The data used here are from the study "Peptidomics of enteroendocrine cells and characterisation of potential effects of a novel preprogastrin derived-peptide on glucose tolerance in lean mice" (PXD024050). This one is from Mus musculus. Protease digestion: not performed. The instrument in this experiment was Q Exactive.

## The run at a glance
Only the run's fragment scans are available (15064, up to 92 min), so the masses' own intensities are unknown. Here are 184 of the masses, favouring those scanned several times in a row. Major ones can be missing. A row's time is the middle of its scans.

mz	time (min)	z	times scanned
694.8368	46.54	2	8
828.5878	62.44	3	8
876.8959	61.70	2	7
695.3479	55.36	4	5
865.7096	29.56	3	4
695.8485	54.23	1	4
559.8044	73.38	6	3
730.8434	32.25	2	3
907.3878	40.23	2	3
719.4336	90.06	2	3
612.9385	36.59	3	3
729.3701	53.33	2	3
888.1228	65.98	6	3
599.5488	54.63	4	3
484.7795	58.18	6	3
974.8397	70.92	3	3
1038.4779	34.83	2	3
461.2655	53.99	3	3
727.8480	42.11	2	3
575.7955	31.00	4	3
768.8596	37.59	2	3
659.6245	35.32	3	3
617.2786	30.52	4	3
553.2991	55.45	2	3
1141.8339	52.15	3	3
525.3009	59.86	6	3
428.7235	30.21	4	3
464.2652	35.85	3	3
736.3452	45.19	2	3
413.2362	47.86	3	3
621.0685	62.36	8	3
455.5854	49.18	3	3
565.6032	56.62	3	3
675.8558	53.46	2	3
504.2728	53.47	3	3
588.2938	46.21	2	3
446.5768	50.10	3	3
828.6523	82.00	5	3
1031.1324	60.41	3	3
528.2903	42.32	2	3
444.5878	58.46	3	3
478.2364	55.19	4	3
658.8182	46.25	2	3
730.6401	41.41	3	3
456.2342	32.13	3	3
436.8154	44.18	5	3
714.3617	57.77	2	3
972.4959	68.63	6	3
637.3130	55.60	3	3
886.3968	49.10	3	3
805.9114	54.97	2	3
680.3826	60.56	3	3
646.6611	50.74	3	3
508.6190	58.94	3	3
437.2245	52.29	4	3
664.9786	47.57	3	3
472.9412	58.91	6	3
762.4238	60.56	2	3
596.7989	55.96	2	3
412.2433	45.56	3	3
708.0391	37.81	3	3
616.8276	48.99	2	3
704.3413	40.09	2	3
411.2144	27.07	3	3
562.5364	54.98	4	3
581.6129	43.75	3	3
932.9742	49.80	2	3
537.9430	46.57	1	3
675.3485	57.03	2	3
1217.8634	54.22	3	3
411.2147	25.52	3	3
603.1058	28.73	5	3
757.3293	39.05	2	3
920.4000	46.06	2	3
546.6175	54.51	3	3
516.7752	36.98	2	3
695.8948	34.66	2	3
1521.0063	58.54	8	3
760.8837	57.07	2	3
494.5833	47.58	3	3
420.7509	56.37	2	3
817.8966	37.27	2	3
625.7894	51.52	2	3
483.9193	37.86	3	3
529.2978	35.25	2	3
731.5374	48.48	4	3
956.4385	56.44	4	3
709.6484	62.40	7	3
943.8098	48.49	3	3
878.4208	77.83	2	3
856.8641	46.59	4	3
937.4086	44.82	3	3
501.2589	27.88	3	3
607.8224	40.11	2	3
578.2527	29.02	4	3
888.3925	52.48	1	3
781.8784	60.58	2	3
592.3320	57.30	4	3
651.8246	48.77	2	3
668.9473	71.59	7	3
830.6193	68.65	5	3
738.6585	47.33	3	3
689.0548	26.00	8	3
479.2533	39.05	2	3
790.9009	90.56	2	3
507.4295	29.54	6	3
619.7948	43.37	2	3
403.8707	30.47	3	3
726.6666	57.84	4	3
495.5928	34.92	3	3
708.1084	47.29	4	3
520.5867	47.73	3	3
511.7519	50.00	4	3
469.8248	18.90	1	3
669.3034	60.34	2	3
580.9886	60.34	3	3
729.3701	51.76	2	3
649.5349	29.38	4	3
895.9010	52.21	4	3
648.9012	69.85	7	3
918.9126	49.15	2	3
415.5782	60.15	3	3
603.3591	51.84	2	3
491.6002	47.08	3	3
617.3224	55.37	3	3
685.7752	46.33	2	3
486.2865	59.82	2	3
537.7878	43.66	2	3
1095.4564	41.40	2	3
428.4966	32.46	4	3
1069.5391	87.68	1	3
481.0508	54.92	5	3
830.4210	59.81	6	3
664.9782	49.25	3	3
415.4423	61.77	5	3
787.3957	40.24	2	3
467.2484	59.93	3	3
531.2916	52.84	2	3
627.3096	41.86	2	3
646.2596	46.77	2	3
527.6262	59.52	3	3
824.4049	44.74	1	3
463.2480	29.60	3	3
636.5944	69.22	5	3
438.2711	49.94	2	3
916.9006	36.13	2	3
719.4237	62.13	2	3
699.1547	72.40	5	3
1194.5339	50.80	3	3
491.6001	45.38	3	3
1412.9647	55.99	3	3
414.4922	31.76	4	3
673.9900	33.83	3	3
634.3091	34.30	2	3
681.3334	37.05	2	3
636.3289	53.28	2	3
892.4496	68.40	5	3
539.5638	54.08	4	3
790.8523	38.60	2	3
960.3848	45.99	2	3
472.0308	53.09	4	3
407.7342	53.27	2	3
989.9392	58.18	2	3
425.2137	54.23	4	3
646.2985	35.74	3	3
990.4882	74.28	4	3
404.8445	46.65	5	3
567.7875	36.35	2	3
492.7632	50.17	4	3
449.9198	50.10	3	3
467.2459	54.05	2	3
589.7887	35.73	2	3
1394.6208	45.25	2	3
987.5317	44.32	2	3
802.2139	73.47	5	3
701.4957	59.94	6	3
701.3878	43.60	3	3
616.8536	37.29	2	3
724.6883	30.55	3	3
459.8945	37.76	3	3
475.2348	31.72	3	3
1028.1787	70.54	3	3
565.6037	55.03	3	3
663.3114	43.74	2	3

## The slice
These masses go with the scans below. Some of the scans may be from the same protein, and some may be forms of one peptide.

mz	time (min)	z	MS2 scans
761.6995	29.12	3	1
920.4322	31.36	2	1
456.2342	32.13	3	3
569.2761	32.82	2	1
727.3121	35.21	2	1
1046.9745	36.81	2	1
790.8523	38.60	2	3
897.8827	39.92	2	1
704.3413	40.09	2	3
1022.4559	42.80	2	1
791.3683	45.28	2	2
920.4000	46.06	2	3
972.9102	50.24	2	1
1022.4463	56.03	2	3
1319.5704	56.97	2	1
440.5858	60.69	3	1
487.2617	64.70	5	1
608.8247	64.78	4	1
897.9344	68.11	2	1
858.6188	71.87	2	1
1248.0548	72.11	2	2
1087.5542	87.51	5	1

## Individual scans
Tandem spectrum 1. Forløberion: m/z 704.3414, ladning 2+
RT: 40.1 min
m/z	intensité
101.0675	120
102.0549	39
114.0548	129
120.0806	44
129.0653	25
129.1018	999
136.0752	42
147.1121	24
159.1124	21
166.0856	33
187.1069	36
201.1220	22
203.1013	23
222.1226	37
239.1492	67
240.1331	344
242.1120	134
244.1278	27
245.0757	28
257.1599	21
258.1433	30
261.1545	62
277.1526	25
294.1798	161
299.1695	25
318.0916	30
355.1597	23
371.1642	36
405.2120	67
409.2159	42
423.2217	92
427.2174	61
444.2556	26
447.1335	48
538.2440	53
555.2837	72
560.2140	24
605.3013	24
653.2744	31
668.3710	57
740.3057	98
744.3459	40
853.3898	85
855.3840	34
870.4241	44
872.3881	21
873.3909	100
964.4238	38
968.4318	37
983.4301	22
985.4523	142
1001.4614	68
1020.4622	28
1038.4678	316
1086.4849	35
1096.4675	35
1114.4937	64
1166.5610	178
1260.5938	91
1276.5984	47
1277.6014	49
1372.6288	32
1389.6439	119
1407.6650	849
Best candidate: (+42.01)-AQKGQLSDDEKF
Confidence in the match: firm, 99%
Peak labels:
- E immonium, 102.0549
- b1, 114.0548
- F immonium, 120.0806
- y1, 166.0856
- b2, 242.1120
- y2-NH3, 277.1526
- y2, 294.1798
- internal GQL, 299.1695
- internal SDD, 318.0916
- y3-H2O, 405.2120
- b4-H2O, 409.2159
- y3, 423.2217
- internal SDDE, 447.1335
- y4, 538.2440
- b5, 555.2837
- y5, 653.2744
- b6, 668.3710
- y6, 740.3057
- y7, 853.3898
- b8, 870.4241
- y8-NH3, 964.4238
- b9-NH3, 968.4318
- b9, 985.4523
- y9-H2O, 1020.4622
- y9, 1038.4678
- b10, 1114.4937
- y10, 1166.5610
- y11-H2O, 1276.5984
- y11-NH3, 1277.6014
- p, 1407.6650

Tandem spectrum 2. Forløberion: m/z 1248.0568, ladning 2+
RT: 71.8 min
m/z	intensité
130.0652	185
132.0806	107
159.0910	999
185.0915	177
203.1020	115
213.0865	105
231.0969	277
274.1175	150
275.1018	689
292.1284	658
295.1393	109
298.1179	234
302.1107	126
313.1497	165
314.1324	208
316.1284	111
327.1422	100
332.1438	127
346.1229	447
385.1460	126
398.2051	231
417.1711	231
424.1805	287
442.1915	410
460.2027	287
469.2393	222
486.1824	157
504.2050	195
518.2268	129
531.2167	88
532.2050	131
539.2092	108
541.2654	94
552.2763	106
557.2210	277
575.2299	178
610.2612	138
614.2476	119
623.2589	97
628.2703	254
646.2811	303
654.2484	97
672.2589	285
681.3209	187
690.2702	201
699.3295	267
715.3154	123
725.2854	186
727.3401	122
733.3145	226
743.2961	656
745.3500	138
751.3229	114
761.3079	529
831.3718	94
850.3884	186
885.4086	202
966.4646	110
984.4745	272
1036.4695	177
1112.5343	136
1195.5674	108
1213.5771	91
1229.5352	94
Best candidate: TEDWSAAPTAQATEWVGATTEWS
Confidence in the match: firm, 99%
Peak labels:
- W immonium, 159.0910
- a2, 203.1020
- b2-H2O, 213.0865
- b2, 231.0969
- y2-H2O, 274.1175
- y2, 292.1284
- internal EW-H2O, 298.1179
- internal DW, 302.1107
- internal TTE-H2O, 314.1324
- internal EW, 316.1284
- internal TTE, 332.1438
- b3, 346.1229
- internal PTAQ, 398.2051
- internal PTAQA, 469.2393
- y4-H2O, 504.2050
- b4, 532.2050
- y5, 623.2589
- b6-H2O, 672.2589
- b6, 690.2702
- y7-H2O, 733.3145
- b7-H2O, 743.2961
- y7, 751.3229
- b7, 761.3079
- y8, 850.3884
- y9, 1036.4695
- b12, 1229.5352

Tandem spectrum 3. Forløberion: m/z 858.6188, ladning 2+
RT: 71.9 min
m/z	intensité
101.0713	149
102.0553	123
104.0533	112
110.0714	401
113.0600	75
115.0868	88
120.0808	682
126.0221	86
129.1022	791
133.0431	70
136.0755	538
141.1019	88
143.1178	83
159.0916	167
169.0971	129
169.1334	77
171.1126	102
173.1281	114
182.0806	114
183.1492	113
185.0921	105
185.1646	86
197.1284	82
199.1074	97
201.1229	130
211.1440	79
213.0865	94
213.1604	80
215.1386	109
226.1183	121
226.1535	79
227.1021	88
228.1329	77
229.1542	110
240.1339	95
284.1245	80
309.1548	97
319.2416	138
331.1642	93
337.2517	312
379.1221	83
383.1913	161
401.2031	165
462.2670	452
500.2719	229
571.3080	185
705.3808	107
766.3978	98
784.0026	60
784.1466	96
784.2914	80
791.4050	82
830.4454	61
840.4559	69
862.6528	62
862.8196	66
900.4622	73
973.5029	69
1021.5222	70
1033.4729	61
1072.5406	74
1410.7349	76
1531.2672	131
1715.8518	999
Best candidate: no confident match

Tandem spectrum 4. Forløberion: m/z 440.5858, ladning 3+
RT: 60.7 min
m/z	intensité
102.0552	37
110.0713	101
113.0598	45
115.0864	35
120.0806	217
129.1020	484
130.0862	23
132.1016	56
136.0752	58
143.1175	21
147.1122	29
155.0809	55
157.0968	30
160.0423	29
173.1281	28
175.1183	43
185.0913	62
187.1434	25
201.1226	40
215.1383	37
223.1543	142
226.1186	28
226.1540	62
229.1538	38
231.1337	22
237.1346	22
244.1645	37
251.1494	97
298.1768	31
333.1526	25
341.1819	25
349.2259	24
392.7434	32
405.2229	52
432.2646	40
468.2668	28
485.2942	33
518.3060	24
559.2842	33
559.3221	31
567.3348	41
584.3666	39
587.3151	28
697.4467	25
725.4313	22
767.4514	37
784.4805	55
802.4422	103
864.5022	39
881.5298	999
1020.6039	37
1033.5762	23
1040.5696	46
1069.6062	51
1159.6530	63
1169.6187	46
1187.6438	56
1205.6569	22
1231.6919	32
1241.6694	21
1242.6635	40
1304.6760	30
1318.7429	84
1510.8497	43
Best candidate: HIPGLPDKAFPK
Confidence in the match: good, 90%
Peak labels:
- H immonium, 110.0713
- F immonium, 120.0806
- y1-H2O, 129.1020
- y1-NH3, 130.0862
- y1, 147.1122
- a2, 223.1543
- y2-H2O, 226.1540
- y2, 244.1645
- b2, 251.1494
- internal PDK, 341.1819
- b4, 405.2229
- b5, 518.3060
- internal PDKAF, 559.2842
- y7, 802.4422
- y10, 1069.6062

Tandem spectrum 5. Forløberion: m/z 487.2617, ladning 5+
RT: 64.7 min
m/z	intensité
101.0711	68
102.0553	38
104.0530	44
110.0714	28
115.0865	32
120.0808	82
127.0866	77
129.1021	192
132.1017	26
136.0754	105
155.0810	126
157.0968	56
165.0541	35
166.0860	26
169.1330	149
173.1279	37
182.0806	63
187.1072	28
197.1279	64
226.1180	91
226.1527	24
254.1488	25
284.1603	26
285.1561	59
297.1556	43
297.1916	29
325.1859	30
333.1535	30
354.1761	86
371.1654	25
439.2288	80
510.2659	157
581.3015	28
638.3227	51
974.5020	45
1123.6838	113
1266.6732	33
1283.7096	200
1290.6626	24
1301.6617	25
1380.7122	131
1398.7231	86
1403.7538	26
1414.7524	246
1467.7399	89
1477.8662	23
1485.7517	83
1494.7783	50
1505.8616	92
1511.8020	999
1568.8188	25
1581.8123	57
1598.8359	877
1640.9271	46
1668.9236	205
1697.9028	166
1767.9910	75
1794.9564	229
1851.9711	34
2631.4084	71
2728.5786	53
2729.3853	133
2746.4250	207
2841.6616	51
Best candidate: VGQPGAAGPVSPMC(+57.02)PGRIRHFKI
Confidence in the match: firm, 99%
Peak labels:
- Q immonium, 101.0711
- M immonium, 104.0530
- H immonium, 110.0714
- F immonium, 120.0808
- internal PG-CO, 127.0866
- a2, 129.1021
- y1, 132.1017
- internal PG, 155.0810
- b2, 157.0968
- internal PV-CO, 169.1330
- internal VS, 187.1072
- internal PV, 197.1279
- internal QP, 226.1180
- internal GPV, 254.1488
- internal PVS, 284.1603
- b3, 285.1561
- internal PGAA, 297.1556
- internal AGPV, 325.1859
- internal QPGA, 354.1761
- b5, 439.2288
- b6, 510.2659
- b7, 581.3015
- b8, 638.3227
- y9, 1123.6838
- y10-NH3, 1266.6732
- y10, 1283.7096
- y11, 1414.7524
- y12-NH3, 1494.7783
- y12, 1511.8020
- y13-NH3, 1581.8123
- y13, 1598.8359
- y14, 1697.9028
- y15, 1794.9564
- y16, 1851.9711

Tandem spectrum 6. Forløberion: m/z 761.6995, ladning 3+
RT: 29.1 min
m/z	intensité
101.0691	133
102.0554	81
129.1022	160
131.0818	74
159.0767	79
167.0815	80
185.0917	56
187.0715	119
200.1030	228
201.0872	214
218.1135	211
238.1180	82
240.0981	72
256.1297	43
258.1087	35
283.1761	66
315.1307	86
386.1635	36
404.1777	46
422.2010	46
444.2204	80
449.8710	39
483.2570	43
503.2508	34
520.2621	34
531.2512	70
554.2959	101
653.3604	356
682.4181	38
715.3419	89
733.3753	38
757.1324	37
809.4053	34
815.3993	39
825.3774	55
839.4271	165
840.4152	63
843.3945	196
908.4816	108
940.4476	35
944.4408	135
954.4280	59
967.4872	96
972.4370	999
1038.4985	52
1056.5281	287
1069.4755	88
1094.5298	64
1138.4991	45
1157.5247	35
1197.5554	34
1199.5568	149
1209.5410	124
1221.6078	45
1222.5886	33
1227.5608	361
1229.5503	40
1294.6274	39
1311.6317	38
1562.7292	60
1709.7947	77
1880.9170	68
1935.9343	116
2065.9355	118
Best candidate: SAERSPSQEPSAPGKAEAVGEQA
Confidence in the match: firm, 99%
Peak labels:
- E immonium, 102.0554
- a2, 131.0818
- b2, 159.0767
- internal SP-H2O, 167.0815
- internal SP, 185.0917
- internal GE, 187.0715
- y2-H2O, 200.1030
- y2-NH3, 201.0872
- y2, 218.1135
- internal PSA-H2O, 238.1180
- internal QE-H2O, 240.0981
- internal PSA, 256.1297
- internal QE, 258.1087
- internal PGK, 283.1761
- internal GEQ, 315.1307
- y4-H2O, 386.1635
- y4, 404.1777
- b8++, 422.2010
- b4, 444.2204
- internal PGKAE, 483.2570
- y5, 503.2508
- y11-NH3++, 520.2621
- b5, 531.2512
- internal PGKAEA, 554.2959
- b7, 715.3419
- a8, 815.3993
- b8-H2O, 825.3774
- b8, 843.3945
- b19++, 940.4476
- a9, 944.4408
- b9-H2O, 954.4280
- b9, 972.4370
- y11, 1056.5281
- b10, 1069.4755
- b11-H2O, 1138.4991
- a12, 1199.5568
- b12-H2O, 1209.5410
- b12, 1227.5608
- y14-NH3, 1294.6274
- b17, 1709.7947

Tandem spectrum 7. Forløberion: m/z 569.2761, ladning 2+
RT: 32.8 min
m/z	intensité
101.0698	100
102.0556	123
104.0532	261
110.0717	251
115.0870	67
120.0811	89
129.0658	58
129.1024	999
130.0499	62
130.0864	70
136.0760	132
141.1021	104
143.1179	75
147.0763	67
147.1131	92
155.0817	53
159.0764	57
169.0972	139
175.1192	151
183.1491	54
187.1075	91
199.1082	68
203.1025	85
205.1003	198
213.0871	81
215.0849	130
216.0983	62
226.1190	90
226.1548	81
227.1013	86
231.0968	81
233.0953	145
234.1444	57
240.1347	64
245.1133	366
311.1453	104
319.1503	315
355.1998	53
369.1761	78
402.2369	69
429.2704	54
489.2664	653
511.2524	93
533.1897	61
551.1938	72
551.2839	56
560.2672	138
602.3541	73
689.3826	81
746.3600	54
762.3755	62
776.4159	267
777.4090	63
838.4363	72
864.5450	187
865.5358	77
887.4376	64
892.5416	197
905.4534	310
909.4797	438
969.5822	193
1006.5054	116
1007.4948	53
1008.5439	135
Best candidate: MTESSLPSASK
Confidence in the match: firm, 99%
Peak labels:
- E immonium, 102.0556
- M immonium, 104.0532
- y1-H2O, 129.1024
- y1-NH3, 130.0864
- y1, 147.1131
- a2, 205.1003
- b2-H2O, 215.0849
- b2, 233.0953
- y2, 234.1444
- y5, 489.2664
- p-H2O++, 560.2672
- y6, 602.3541
- y7, 689.3826
- y8, 776.4159
- y9, 905.4534
- y10, 1006.5054

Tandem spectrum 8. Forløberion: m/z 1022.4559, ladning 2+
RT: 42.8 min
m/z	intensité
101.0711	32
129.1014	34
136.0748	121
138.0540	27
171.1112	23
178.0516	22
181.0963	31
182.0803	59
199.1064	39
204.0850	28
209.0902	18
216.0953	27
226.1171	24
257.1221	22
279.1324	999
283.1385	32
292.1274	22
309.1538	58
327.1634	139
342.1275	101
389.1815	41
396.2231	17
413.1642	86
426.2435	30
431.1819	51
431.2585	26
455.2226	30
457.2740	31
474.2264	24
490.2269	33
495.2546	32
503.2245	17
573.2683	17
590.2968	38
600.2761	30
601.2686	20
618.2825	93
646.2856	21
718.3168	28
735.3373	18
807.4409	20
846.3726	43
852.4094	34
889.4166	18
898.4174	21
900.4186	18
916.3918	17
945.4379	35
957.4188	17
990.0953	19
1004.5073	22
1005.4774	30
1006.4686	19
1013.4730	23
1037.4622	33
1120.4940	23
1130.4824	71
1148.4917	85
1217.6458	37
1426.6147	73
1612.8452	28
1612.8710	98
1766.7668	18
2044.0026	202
Best candidate: GAYPTQPGQGYSQQSSQPY
Confidence in the match: good, 90%
Peak labels:
- a2, 101.0711
- Y immonium, 136.0748
- internal PT-CO, 171.1112
- internal PT-H2O, 181.0963
- y1, 182.0803
- internal PT, 199.1064
- internal SQ, 216.0953
- internal QP, 226.1171
- internal QQ, 257.1221
- y2, 279.1324
- internal QPG, 283.1385
- b3, 292.1274
- internal PTQ-H2O, 309.1538
- internal PTQ, 327.1634
- b4, 389.1815
- b5, 490.2269
- internal PGQGY, 503.2245
- b6-H2O, 600.2761
- b6, 618.2825
- b9, 900.4186
- b11, 1120.4940
- y13, 1426.6147

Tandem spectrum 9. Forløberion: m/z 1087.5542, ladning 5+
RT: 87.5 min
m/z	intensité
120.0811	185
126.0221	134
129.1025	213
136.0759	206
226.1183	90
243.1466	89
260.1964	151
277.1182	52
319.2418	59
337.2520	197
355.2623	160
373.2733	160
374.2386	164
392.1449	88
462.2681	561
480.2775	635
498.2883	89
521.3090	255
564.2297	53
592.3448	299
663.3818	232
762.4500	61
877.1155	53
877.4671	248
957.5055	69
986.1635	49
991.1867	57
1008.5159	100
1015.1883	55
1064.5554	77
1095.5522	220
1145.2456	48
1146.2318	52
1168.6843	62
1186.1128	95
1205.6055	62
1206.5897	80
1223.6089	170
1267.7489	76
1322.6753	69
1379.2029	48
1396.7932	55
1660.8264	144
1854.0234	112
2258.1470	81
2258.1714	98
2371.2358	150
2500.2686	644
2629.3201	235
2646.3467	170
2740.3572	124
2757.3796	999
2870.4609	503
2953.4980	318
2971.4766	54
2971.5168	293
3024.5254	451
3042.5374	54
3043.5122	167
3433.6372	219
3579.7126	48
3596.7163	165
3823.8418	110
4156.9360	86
Best candidate: no reliable match

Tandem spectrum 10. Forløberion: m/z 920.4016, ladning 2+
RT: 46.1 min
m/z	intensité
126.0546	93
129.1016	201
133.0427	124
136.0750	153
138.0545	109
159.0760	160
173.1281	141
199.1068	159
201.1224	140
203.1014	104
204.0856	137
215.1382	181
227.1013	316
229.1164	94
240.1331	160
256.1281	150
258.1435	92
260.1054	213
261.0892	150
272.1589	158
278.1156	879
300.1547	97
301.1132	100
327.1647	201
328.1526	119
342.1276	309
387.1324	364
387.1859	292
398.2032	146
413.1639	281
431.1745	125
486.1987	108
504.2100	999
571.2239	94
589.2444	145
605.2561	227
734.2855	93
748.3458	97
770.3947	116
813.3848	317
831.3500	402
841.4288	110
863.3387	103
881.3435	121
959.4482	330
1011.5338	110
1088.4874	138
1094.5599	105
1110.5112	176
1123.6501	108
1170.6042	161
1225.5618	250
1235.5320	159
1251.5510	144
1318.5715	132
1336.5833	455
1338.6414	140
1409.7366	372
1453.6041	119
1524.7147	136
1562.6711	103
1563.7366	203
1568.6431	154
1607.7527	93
Best candidate: TGIDSDYEKPETPEC(+57.02)V
Confidence in the match: firm, 99%
Peak labels:
- C(cam) immonium, 133.0427
- Y immonium, 136.0750
- b2, 159.0760
- internal TP, 199.1068
- internal ID-CO, 201.1224
- internal PE, 227.1013
- internal ID, 229.1164
- internal EK-H2O, 240.1331
- internal EK, 258.1435
- y2-H2O, 260.1054
- b3, 272.1589
- y2, 278.1156
- internal PEC(+57.02), 387.1324
- b4, 387.1859
- internal IDSD, 431.1745
- y4-H2O, 486.1987
- y4, 504.2100
- b6, 589.2444
- y5, 605.2561
- y7, 831.3500
- b8-H2O, 863.3387
- b8, 881.3435
- y8, 959.4482
- y9, 1088.4874
- b11, 1235.5320
- y10, 1251.5510
- b12-H2O, 1318.5715
- b12, 1336.5833
- y12, 1453.6041
- b14, 1562.6711
- y13, 1568.6431

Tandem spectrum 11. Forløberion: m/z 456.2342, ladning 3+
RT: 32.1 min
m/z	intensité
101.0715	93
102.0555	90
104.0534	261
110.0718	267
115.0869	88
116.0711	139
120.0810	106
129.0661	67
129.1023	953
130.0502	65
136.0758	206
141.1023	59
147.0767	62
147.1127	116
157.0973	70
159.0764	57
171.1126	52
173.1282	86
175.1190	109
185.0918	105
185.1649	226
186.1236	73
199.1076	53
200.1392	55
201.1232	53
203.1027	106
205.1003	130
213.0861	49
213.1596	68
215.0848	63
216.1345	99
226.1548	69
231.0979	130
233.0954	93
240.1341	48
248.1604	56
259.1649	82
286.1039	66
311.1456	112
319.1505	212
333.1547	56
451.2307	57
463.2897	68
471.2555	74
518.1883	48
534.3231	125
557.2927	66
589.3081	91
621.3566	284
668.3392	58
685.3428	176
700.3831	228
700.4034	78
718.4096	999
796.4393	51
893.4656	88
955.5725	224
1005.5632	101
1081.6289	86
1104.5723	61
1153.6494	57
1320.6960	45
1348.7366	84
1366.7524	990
Against scan 7, the neutral mass is about 229.14 Da heavier. Shared peaks include scan 7's b2 and y1. Shifted by that mass: that scan's y2 to 463.2897 (y4 here), y5 to 718.4096 (y7 here), y8 to 1005.5632 (y10 here).
Best candidate: MTESSLPSASKTK
Confidence in the match: firm, 99%
Peak labels:
- E immonium, 102.0555
- M immonium, 104.0534
- y2-NH3++, 116.0711
- y1-H2O, 129.1023
- y1, 147.1127
- a2, 205.1003
- b2-H2O, 215.0848
- b2, 233.0954
- y2, 248.1604
- y4, 463.2897
- internal PSASK, 471.2555
- b5-H2O, 518.1883
- y5, 534.3231
- y6, 621.3566
- y7-H2O, 700.4034
- y7, 718.4096
- y10, 1005.5632

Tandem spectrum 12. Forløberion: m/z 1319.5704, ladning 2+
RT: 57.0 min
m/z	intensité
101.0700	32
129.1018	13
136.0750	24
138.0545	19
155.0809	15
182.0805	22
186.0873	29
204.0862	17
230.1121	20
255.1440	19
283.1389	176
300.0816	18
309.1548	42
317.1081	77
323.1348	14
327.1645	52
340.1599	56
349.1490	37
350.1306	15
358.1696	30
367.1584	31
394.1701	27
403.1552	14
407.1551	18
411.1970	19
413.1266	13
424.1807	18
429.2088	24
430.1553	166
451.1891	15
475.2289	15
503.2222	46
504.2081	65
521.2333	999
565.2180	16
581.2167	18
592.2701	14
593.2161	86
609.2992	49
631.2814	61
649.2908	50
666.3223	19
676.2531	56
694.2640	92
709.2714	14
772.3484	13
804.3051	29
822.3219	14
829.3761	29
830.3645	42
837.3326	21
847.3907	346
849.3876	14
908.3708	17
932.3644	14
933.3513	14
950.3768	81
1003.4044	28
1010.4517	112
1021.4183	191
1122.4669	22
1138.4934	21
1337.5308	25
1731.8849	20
Best candidate: (+42.01)-ASNDYTQQATQSYGAYPTQPGQGY
Confidence in the match: firm, 99%
Peak labels:
- Q immonium, 101.0700
- Y immonium, 136.0750
- internal PG, 155.0809
- y1, 182.0805
- internal GQ, 186.0873
- internal TQ, 230.1121
- internal QPG, 283.1389
- internal PTQ-H2O, 309.1548
- internal SND, 317.1081
- internal PTQ, 327.1645
- internal PGQG, 340.1599
- y3-H2O, 349.1490
- y3-NH3, 350.1306
- internal TQQ, 358.1696
- y3, 367.1584
- y4-NH3, 407.1551
- internal QPGQ, 411.1970
- b4-NH3, 413.1266
- y4, 424.1807
- internal TQQA, 429.2088
- b4, 430.1553
- y5-NH3, 504.2081
- y5, 521.2333
- b5, 593.2161
- internal PTQPGQ, 609.2992
- y6, 649.2908
- b6-H2O, 676.2531
- b6, 694.2640
- b7-H2O, 804.3051
- b7, 822.3219
- y8-H2O, 829.3761
- y8-NH3, 830.3645
- y8, 847.3907
- b8-H2O, 932.3644
- b8-NH3, 933.3513
- b8, 950.3768
- b9-H2O, 1003.4044
- y9, 1010.4517
- b9, 1021.4183
- b10, 1122.4669

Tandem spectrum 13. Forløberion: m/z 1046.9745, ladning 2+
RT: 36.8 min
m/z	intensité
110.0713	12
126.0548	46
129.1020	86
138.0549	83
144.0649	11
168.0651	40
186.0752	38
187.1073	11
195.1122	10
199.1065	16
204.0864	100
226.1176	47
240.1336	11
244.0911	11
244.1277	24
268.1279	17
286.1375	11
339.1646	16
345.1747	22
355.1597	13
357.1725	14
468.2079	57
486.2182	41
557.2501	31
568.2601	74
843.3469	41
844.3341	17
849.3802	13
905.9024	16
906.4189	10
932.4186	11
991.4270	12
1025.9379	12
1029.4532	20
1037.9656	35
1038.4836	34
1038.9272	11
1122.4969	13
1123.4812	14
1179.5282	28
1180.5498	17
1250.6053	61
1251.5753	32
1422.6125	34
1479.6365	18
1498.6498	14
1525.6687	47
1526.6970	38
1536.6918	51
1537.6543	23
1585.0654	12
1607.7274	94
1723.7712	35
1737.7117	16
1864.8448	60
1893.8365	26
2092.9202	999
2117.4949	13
Best candidate: (+42.01)-ADKEAGGGDAGPRETAPTSTY
Confidence in the match: good, 90%
Peak labels:
- internal AGP, 226.1176
- internal GDA, 244.0911
- internal PTS-H2O, 268.1279
- internal PTS, 286.1375
- b3-H2O, 339.1646
- b3, 357.1725
- b4-H2O, 468.2079
- b4, 486.2182
- b5, 557.2501
- y5, 568.2601
- b9, 843.3469
- b19++, 905.9024
- p-H2O++, 1037.9656
- y12, 1250.6053
- y14, 1422.6125
- y15, 1479.6365
- b16, 1525.6687
- y16, 1536.6918
- y17, 1607.7274
- b18, 1723.7712
- y19, 1864.8448
- b20-H2O, 1893.8365
- p, 2092.9202

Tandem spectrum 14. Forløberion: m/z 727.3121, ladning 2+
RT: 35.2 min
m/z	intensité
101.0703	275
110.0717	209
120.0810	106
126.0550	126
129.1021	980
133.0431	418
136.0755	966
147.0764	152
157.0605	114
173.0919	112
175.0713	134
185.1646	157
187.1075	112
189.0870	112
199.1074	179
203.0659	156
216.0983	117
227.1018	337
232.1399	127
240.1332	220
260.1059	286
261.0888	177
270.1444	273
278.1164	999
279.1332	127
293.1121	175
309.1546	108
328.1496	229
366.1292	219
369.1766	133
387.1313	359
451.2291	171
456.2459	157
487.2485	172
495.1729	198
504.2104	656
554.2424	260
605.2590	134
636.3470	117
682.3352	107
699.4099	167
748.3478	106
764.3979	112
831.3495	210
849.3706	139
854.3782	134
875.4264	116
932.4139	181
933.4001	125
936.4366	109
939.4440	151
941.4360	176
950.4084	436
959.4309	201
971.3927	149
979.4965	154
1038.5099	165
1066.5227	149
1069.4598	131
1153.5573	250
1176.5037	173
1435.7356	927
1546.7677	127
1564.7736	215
Against scan 10, this peptide measures about 386.18 Da lighter. Recurring here: that scan's y2, y4, y5 and y7. Moved by the same mass: scan 10's b6 to 203.0659 (b2 here), b8 to 495.1729 (b4 here), b12 to 950.4084 (b8 here), b14 to 1176.5037 (b10 here).
Best candidate: SDYEKPETPEC(+57.02)V
Confidence in the match: firm, 99%
Peak labels:
- C(cam) immonium, 133.0431
- Y immonium, 136.0755
- a2, 175.0713
- b2, 203.0659
- y2-H2O, 260.1059
- y2, 278.1164
- internal PET, 328.1496
- b3, 366.1292
- internal PEC(+57.02), 387.1313
- internal KPET, 456.2459
- b4, 495.1729
- y4, 504.2104
- internal PETPE, 554.2424
- y5, 605.2590
- y7, 831.3495
- y8-H2O, 941.4360
- b8, 950.4084
- b10, 1176.5037

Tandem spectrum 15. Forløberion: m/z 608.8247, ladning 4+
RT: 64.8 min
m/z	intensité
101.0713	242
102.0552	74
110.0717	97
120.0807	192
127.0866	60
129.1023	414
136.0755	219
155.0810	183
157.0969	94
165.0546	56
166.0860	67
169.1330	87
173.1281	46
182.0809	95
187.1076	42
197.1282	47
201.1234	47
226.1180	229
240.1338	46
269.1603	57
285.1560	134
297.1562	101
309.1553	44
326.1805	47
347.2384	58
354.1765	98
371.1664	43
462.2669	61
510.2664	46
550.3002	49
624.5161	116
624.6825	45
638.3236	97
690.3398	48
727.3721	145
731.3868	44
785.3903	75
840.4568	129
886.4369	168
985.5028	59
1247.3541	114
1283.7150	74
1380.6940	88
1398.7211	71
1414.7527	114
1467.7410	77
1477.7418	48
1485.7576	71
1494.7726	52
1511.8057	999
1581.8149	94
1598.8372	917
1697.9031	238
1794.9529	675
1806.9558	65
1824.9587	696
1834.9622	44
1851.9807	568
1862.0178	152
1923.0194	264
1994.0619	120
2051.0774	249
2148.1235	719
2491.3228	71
Same neutral mass as scan 5, in a different charge state and at about the same time. Recurring here: that scan's b8, y10, y11, y12, y13, y14, y15 and y16.
Best candidate: VGQPGAAGPVSPMC(+57.02)PGRIRHFKI
Confidence in the match: firm, 99%
Peak labels:
- Q immonium, 101.0713
- H immonium, 110.0717
- F immonium, 120.0807
- internal PG-CO, 127.0866
- a2, 129.1023
- internal PG, 155.0810
- b2, 157.0969
- internal PV-CO, 169.1330
- internal VS, 187.1076
- internal PV, 197.1282
- internal QP, 226.1180
- b3, 285.1560
- internal PGAA, 297.1562
- internal QPGA, 354.1765
- b6, 510.2664
- b8, 638.3236
- y14-H2O++, 840.4568
- y10, 1283.7150
- y11, 1414.7527
- y12-NH3, 1494.7726
- y12, 1511.8057
- y13-NH3, 1581.8149
- y13, 1598.8372
- y14, 1697.9031
- y15, 1794.9529
- y16-NH3, 1834.9622
- y16, 1851.9807
- y17, 1923.0194
- y18, 1994.0619
- y19, 2051.0774
- y20, 2148.1235

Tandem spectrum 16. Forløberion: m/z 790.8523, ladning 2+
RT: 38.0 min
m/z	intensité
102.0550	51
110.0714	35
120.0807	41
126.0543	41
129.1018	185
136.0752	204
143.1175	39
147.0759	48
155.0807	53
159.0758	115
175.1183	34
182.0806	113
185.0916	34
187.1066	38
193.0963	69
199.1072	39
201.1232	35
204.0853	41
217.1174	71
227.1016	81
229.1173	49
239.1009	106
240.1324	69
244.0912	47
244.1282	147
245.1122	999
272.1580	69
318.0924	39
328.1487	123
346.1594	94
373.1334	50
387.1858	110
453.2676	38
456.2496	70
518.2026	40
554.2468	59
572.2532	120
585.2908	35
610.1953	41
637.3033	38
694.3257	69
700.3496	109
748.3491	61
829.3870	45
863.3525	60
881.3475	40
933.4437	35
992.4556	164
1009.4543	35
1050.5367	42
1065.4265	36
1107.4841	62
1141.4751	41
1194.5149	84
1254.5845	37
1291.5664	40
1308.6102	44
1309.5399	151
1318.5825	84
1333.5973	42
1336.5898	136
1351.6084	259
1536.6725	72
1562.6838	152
Against scan 10, the neutral mass is about 259.10 Da lighter. Recurring here: that scan's b2, b3, b4, b8 and b12. Shifted by that mass: that scan's y4 to 245.1122 (y2 here), y5 to 346.1594 (y3 here), y7 to 572.2532 (y5 here), y8 to 700.3496 (y6 here), y9 to 829.3870 (y7 here).
Best candidate: TGIDSDYEKPETPE
Confidence in the match: firm, 99%
Peak labels:
- E immonium, 102.0550
- Y immonium, 136.0752
- b2, 159.0758
- internal TP, 199.1072
- internal ID-CO, 201.1232
- y2-H2O, 227.1016
- internal ID, 229.1173
- y2, 245.1122
- b3, 272.1580
- internal DSD, 318.0924
- y3-H2O, 328.1487
- y3, 346.1594
- b4, 387.1858
- y9++, 554.2468
- y5, 572.2532
- y6, 700.3496
- y7, 829.3870
- b8, 881.3475
- y8, 992.4556
- b9, 1009.4543
- y9, 1107.4841
- y10, 1194.5149
- y11, 1309.5399
- b12-H2O, 1318.5825
- b12, 1336.5898

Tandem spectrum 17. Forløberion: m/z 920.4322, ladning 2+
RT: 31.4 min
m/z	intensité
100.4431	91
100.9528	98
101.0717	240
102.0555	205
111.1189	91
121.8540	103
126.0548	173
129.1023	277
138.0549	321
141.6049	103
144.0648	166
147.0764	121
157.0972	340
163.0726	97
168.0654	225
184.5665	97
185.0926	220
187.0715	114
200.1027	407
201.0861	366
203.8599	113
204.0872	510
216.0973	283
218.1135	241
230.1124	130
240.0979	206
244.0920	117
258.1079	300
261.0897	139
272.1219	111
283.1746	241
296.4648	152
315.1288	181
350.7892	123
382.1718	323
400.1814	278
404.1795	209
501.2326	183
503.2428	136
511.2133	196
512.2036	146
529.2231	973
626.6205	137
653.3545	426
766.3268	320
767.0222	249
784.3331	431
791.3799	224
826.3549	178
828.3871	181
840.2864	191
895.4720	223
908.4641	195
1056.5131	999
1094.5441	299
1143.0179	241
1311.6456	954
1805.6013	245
Compared with scan 6, the neutral mass is about 443.23 Da lighter. The peaks in common include scan 6's y2, y4, y5 and y11. Moved by the same mass: scan 6's b7 to 272.1219 (b3 here), b9 to 529.2231 (b5 here), b12 to 784.3331 (b8 here).
Best candidate: SPSQEPSAPGKAEAVGEQA
Confidence in the match: good, 90%
Peak labels:
- Q immonium, 101.0717
- E immonium, 102.0555
- a2, 157.0972
- b2, 185.0926
- internal GE, 187.0715
- y2-H2O, 200.1027
- y2-NH3, 201.0861
- internal SQ, 216.0973
- y2, 218.1135
- internal QE-CO, 230.1124
- internal QE-H2O, 240.0979
- internal QE, 258.1079
- b3, 272.1219
- internal PGK, 283.1746
- internal GEQ, 315.1288
- b4-H2O, 382.1718
- b4, 400.1814
- y4, 404.1795
- y5, 503.2428
- b5-H2O, 511.2133
- b5-NH3, 512.2036
- b5, 529.2231
- b8-H2O, 766.3268
- b8, 784.3331
- y17++, 828.3871
- y11, 1056.5131
- y14, 1311.6456

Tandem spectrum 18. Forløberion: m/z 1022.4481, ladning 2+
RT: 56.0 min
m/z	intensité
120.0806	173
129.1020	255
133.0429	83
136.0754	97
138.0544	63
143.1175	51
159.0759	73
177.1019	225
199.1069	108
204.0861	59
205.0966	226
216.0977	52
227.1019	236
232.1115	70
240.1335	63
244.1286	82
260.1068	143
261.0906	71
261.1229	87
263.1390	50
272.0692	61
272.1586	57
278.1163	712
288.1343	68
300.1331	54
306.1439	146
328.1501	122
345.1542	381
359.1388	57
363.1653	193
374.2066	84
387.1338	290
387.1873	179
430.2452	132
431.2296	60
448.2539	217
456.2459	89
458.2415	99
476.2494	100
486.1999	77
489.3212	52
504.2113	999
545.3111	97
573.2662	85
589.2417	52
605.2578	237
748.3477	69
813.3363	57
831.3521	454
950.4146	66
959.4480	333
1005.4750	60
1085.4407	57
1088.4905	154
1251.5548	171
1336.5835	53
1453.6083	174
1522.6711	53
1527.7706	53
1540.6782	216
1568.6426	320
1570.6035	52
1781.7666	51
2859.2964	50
Compared with scan 10, the neutral mass is about 204.09 Da heavier. The peaks in common include that scan's y4, y5, y7, y8, y9, y10, y12 and y13. Shifted by that mass: scan 10's b2 to 363.1653 (b4 here), b3 to 476.2494 (b5 here), b8 to 1085.4407 (b10 here), b12 to 1540.6782 (b14 here).
Best candidate: GFTGIDSDYEKPETPEC(+57.02)V
Confidence in the match: firm, 99%
Peak labels:
- F immonium, 120.0806
- C(cam) immonium, 133.0429
- Y immonium, 136.0754
- internal TG, 159.0759
- a2, 177.1019
- internal TP, 199.1069
- b2, 205.0966
- internal PE, 227.1019
- y2-H2O, 260.1068
- internal TGI, 272.1586
- y2, 278.1163
- b3-H2O, 288.1343
- b3, 306.1439
- internal PET, 328.1501
- b4-H2O, 345.1542
- b4, 363.1653
- internal PEC(+57.02), 387.1338
- internal TGID, 387.1873
- a5, 448.2539
- internal KPET, 456.2459
- b5-H2O, 458.2415
- b5, 476.2494
- y4-H2O, 486.1999
- y4, 504.2113
- b6-H2O, 573.2662
- y5, 605.2578
- y7-H2O, 813.3363
- y7, 831.3521
- y8, 959.4480
- b10, 1085.4407
- y9, 1088.4905
- y10, 1251.5548
- y12, 1453.6083
- b14-H2O, 1522.6711
- b14, 1540.6782
- y13, 1568.6426

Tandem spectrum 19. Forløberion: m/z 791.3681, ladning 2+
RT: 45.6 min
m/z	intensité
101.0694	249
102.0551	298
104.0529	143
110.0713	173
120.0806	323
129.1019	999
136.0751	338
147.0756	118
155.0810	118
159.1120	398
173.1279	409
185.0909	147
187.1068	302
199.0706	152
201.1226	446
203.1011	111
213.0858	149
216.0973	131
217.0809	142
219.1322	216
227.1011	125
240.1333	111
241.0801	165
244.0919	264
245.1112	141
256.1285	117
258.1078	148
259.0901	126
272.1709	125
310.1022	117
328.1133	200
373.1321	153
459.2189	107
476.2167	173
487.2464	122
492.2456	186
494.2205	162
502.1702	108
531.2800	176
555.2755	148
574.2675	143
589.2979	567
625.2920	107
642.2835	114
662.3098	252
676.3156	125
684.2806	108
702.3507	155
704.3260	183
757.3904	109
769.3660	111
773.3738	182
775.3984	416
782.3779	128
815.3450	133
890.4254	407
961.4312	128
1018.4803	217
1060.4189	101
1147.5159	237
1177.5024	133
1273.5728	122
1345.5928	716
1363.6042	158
Best candidate: SVKTDMIDQEESIS
Confidence in the match: firm, 99%
Peak labels:
- Q immonium, 101.0694
- E immonium, 102.0551
- M immonium, 104.0529
- a2, 159.1120
- b2, 187.1068
- y2-H2O, 201.1226
- y2, 219.1322
- internal DQE, 373.1321
- internal KTDM, 476.2167
- b5, 531.2800
- b10++, 574.2675
- b6, 662.3098
- b7-H2O, 757.3904
- b7, 775.3984
- b8, 890.4254
- b9, 1018.4803
- b10, 1147.5159
- b12-H2O, 1345.5928
- b12, 1363.6042

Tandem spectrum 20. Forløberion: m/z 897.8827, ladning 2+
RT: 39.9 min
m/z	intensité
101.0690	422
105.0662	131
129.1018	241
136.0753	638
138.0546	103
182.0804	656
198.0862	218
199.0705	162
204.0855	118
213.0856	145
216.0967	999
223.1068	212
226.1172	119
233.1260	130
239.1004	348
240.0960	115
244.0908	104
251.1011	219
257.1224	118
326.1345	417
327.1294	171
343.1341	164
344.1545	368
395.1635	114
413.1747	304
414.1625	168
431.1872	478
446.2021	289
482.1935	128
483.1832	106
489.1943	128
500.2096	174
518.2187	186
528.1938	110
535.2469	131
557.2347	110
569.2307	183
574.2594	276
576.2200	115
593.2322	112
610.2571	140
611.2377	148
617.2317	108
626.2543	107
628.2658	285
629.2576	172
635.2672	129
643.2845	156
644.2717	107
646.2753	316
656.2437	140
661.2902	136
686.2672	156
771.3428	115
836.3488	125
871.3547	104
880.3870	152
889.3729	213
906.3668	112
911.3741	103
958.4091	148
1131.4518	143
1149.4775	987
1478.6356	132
Best candidate: SQQSSQPYGQQSYSGY
Confidence in the match: firm, 99%
Peak labels:
- Q immonium, 101.0690
- Y immonium, 136.0753
- y1, 182.0804
- b2-H2O, 198.0862
- b2-NH3, 199.0705
- b2, 216.0967
- internal SY-CO, 223.1068
- internal QP, 226.1172
- y2, 239.1004
- internal SY, 251.1011
- internal QQ, 257.1224
- y3, 326.1345
- b3-NH3, 327.1294
- b3, 344.1545
- b4-H2O, 413.1747
- b4-NH3, 414.1625
- b4, 431.1872
- internal QPYG, 446.2021
- y4, 489.1943
- b5-H2O, 500.2096
- b5, 518.2187
- internal PYGQQ, 574.2594
- y5, 576.2200
- b6-H2O, 628.2658
- b6-NH3, 629.2576
- b6, 646.2753
- internal PYGQQS, 661.2902
- y6-H2O, 686.2672
- y8-H2O, 871.3547
- y8, 889.3729
- y10, 1149.4775

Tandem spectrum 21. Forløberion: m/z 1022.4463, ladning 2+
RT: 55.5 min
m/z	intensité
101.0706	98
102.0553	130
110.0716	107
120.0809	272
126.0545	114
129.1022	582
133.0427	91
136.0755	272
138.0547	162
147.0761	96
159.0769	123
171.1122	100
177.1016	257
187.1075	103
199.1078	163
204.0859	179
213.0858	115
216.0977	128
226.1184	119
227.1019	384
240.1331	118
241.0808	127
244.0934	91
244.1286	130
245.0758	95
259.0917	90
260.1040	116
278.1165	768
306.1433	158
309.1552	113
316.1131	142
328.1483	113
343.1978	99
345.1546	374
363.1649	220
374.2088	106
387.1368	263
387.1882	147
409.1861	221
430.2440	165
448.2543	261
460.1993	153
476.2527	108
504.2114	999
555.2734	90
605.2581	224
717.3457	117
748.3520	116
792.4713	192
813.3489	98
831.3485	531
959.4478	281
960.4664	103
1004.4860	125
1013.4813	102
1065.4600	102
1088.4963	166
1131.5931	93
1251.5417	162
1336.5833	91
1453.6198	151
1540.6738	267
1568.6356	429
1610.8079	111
Same precursor as scan 18. The peaks in common include scan 18's y4, y5, y7, y8, y9, y10, y12 and y13.
Best candidate: GFTGIDSDYEKPETPEC(+57.02)V
Confidence in the match: firm, 99%
Peak labels:
- E immonium, 102.0553
- F immonium, 120.0809
- C(cam) immonium, 133.0427
- Y immonium, 136.0755
- internal TG, 159.0769
- internal GI, 171.1122
- a2, 177.1016
- internal TP, 199.1078
- internal PE, 227.1019
- y2-H2O, 260.1040
- y2, 278.1165
- b3, 306.1433
- internal PET, 328.1483
- b4-H2O, 345.1546
- b4, 363.1649
- internal TGID, 387.1882
- a5, 448.2543
- b5, 476.2527
- y4, 504.2114
- y5, 605.2581
- y7-H2O, 813.3489
- y7, 831.3485
- y8, 959.4478
- y9, 1088.4963
- y10, 1251.5417
- y12, 1453.6198
- b14, 1540.6738
- y13, 1568.6356

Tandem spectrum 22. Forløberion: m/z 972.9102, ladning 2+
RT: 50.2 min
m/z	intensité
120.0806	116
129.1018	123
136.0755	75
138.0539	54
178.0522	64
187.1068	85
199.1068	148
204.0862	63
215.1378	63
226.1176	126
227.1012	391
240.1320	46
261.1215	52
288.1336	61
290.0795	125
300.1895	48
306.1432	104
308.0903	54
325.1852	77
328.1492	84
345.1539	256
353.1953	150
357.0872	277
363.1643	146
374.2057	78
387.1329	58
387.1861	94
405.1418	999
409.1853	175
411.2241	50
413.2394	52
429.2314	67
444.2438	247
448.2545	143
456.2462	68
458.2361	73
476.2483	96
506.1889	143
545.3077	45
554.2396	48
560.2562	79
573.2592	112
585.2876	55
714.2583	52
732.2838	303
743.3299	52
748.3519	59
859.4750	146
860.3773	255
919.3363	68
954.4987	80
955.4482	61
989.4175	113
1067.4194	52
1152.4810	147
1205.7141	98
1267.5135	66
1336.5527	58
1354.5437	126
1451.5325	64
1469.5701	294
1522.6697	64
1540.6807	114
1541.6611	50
Relative to scan 21, this peptide measures about 99.07 Da lighter. The peaks in common include that scan's b3, b4, b5 and b14. Moved by the same mass: that scan's y4 to 405.1418 (y3 here), y5 to 506.1889 (y4 here), y7 to 732.2838 (y6 here), y8 to 860.3773 (y7 here), y9 to 989.4175 (y8 here).
Best candidate: GFTGIDSDYEKPETPEC(+57.02)
Confidence in the match: firm, 99%
Peak labels:
- F immonium, 120.0806
- Y immonium, 136.0755
- internal TP, 199.1068
- internal PE, 227.1012
- b3-H2O, 288.1336
- y2-H2O, 290.0795
- b3, 306.1432
- y2, 308.0903
- internal PET, 328.1492
- b4-H2O, 345.1539
- b4, 363.1643
- y3-H2O, 387.1329
- internal TGID, 387.1861
- y3, 405.1418
- a5, 448.2545
- internal KPET, 456.2462
- b5-H2O, 458.2361
- b5, 476.2483
- y4, 506.1889
- internal PETPE, 554.2396
- b6-H2O, 573.2592
- y6, 732.2838
- y7, 860.3773
- y8, 989.4175
- b10-H2O, 1067.4194
- y9, 1152.4810
- y10, 1267.5135
- y11, 1354.5437
- y12, 1469.5701
- b14-H2O, 1522.6697
- b14, 1540.6807

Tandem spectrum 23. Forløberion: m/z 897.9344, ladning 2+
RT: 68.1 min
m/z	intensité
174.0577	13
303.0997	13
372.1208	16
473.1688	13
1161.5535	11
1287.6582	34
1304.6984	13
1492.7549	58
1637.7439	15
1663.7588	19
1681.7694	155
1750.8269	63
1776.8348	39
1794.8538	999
Best candidate: (+42.01)-MESTPFNRRQWTSL
Confidence in the match: good, 90%
Peak labels:
- b1, 174.0577
- b2, 303.0997
- b3-H2O, 372.1208
- b4-H2O, 473.1688
- b9, 1161.5535
- y10-NH3, 1287.6582
- y12, 1492.7549
- b13, 1663.7588
- p, 1794.8538

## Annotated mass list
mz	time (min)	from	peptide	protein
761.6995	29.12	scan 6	SAERSPSQEPSAPGKAEAVGEQA	Eif3b
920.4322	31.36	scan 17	SPSQEPSAPGKAEAVGEQA	Eif3b
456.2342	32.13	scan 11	MTESSLPSASKTK	Myh11
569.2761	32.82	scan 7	MTESSLPSASK	Myh11
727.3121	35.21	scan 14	SDYEKPETPEC(+57.02)V	Papss2
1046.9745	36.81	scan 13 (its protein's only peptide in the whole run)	(+42.01)-ADKEAGGGDAGPRETAPTSTY	Hspa12a (rests on one peptide)
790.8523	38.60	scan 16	TGIDSDYEKPETPE	Papss2
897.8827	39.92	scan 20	SQQSSQPYGQQSYSGY	Fus
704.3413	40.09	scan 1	(+42.01)-AQKGQLSDDEKF	Myh11
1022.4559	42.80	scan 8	GAYPTQPGQGYSQQSSQPY	Fus
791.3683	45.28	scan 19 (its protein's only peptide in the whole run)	SVKTDMIDQEESIS	Tsnax (rests on one peptide)
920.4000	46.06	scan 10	TGIDSDYEKPETPEC(+57.02)V	Papss2
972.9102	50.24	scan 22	GFTGIDSDYEKPETPEC(+57.02)	Papss2
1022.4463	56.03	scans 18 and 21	GFTGIDSDYEKPETPEC(+57.02)V	Papss2
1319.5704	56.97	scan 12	(+42.01)-ASNDYTQQATQSYGAYPTQPGQGY	Fus
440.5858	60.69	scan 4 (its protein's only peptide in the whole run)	HIPGLPDKAFPK	Cyp2d26 (rests on one peptide)
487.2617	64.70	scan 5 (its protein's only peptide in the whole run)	VGQPGAAGPVSPMC(+57.02)PGRIRHFKI	Ahsg (rests on one peptide)
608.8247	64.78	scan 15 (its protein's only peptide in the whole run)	VGQPGAAGPVSPMC(+57.02)PGRIRHFKI	Ahsg (rests on one peptide)
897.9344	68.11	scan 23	(+42.01)-MESTPFNRRQWTSL	Lima1
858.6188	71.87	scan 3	unassigned	-
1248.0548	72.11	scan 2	TEDWSAAPTAQATEWVGATTEWS	Rpsa
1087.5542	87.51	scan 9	unassigned	-

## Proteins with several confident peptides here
- Scans 1, 7 and 11: 3 peptides of Myosin-11 (Myh11, O08638). These scans cover residues 2-13 and 634-646 of its 1972 residues.
- Scans 6 and 17: 2 peptides of Eukaryotic translation initiation factor 3 subunit B (Eif3b, Q8JZQ9). These scans cover residues 84-106 of its 803 residues.
- Scans 8, 12 and 20: 3 peptides of RNA-binding protein FUS (Fus, P56959). These scans cover residues 2-41 of its 518 residues.
- Scans 10, 14, 16, 18, 21 and 22: 5 peptides of Bifunctional 3'-phosphoadenosine 5'-phosphosulfate synthase 2 (Papss2, O88428). These scans cover residues 175-192 of its 621 residues.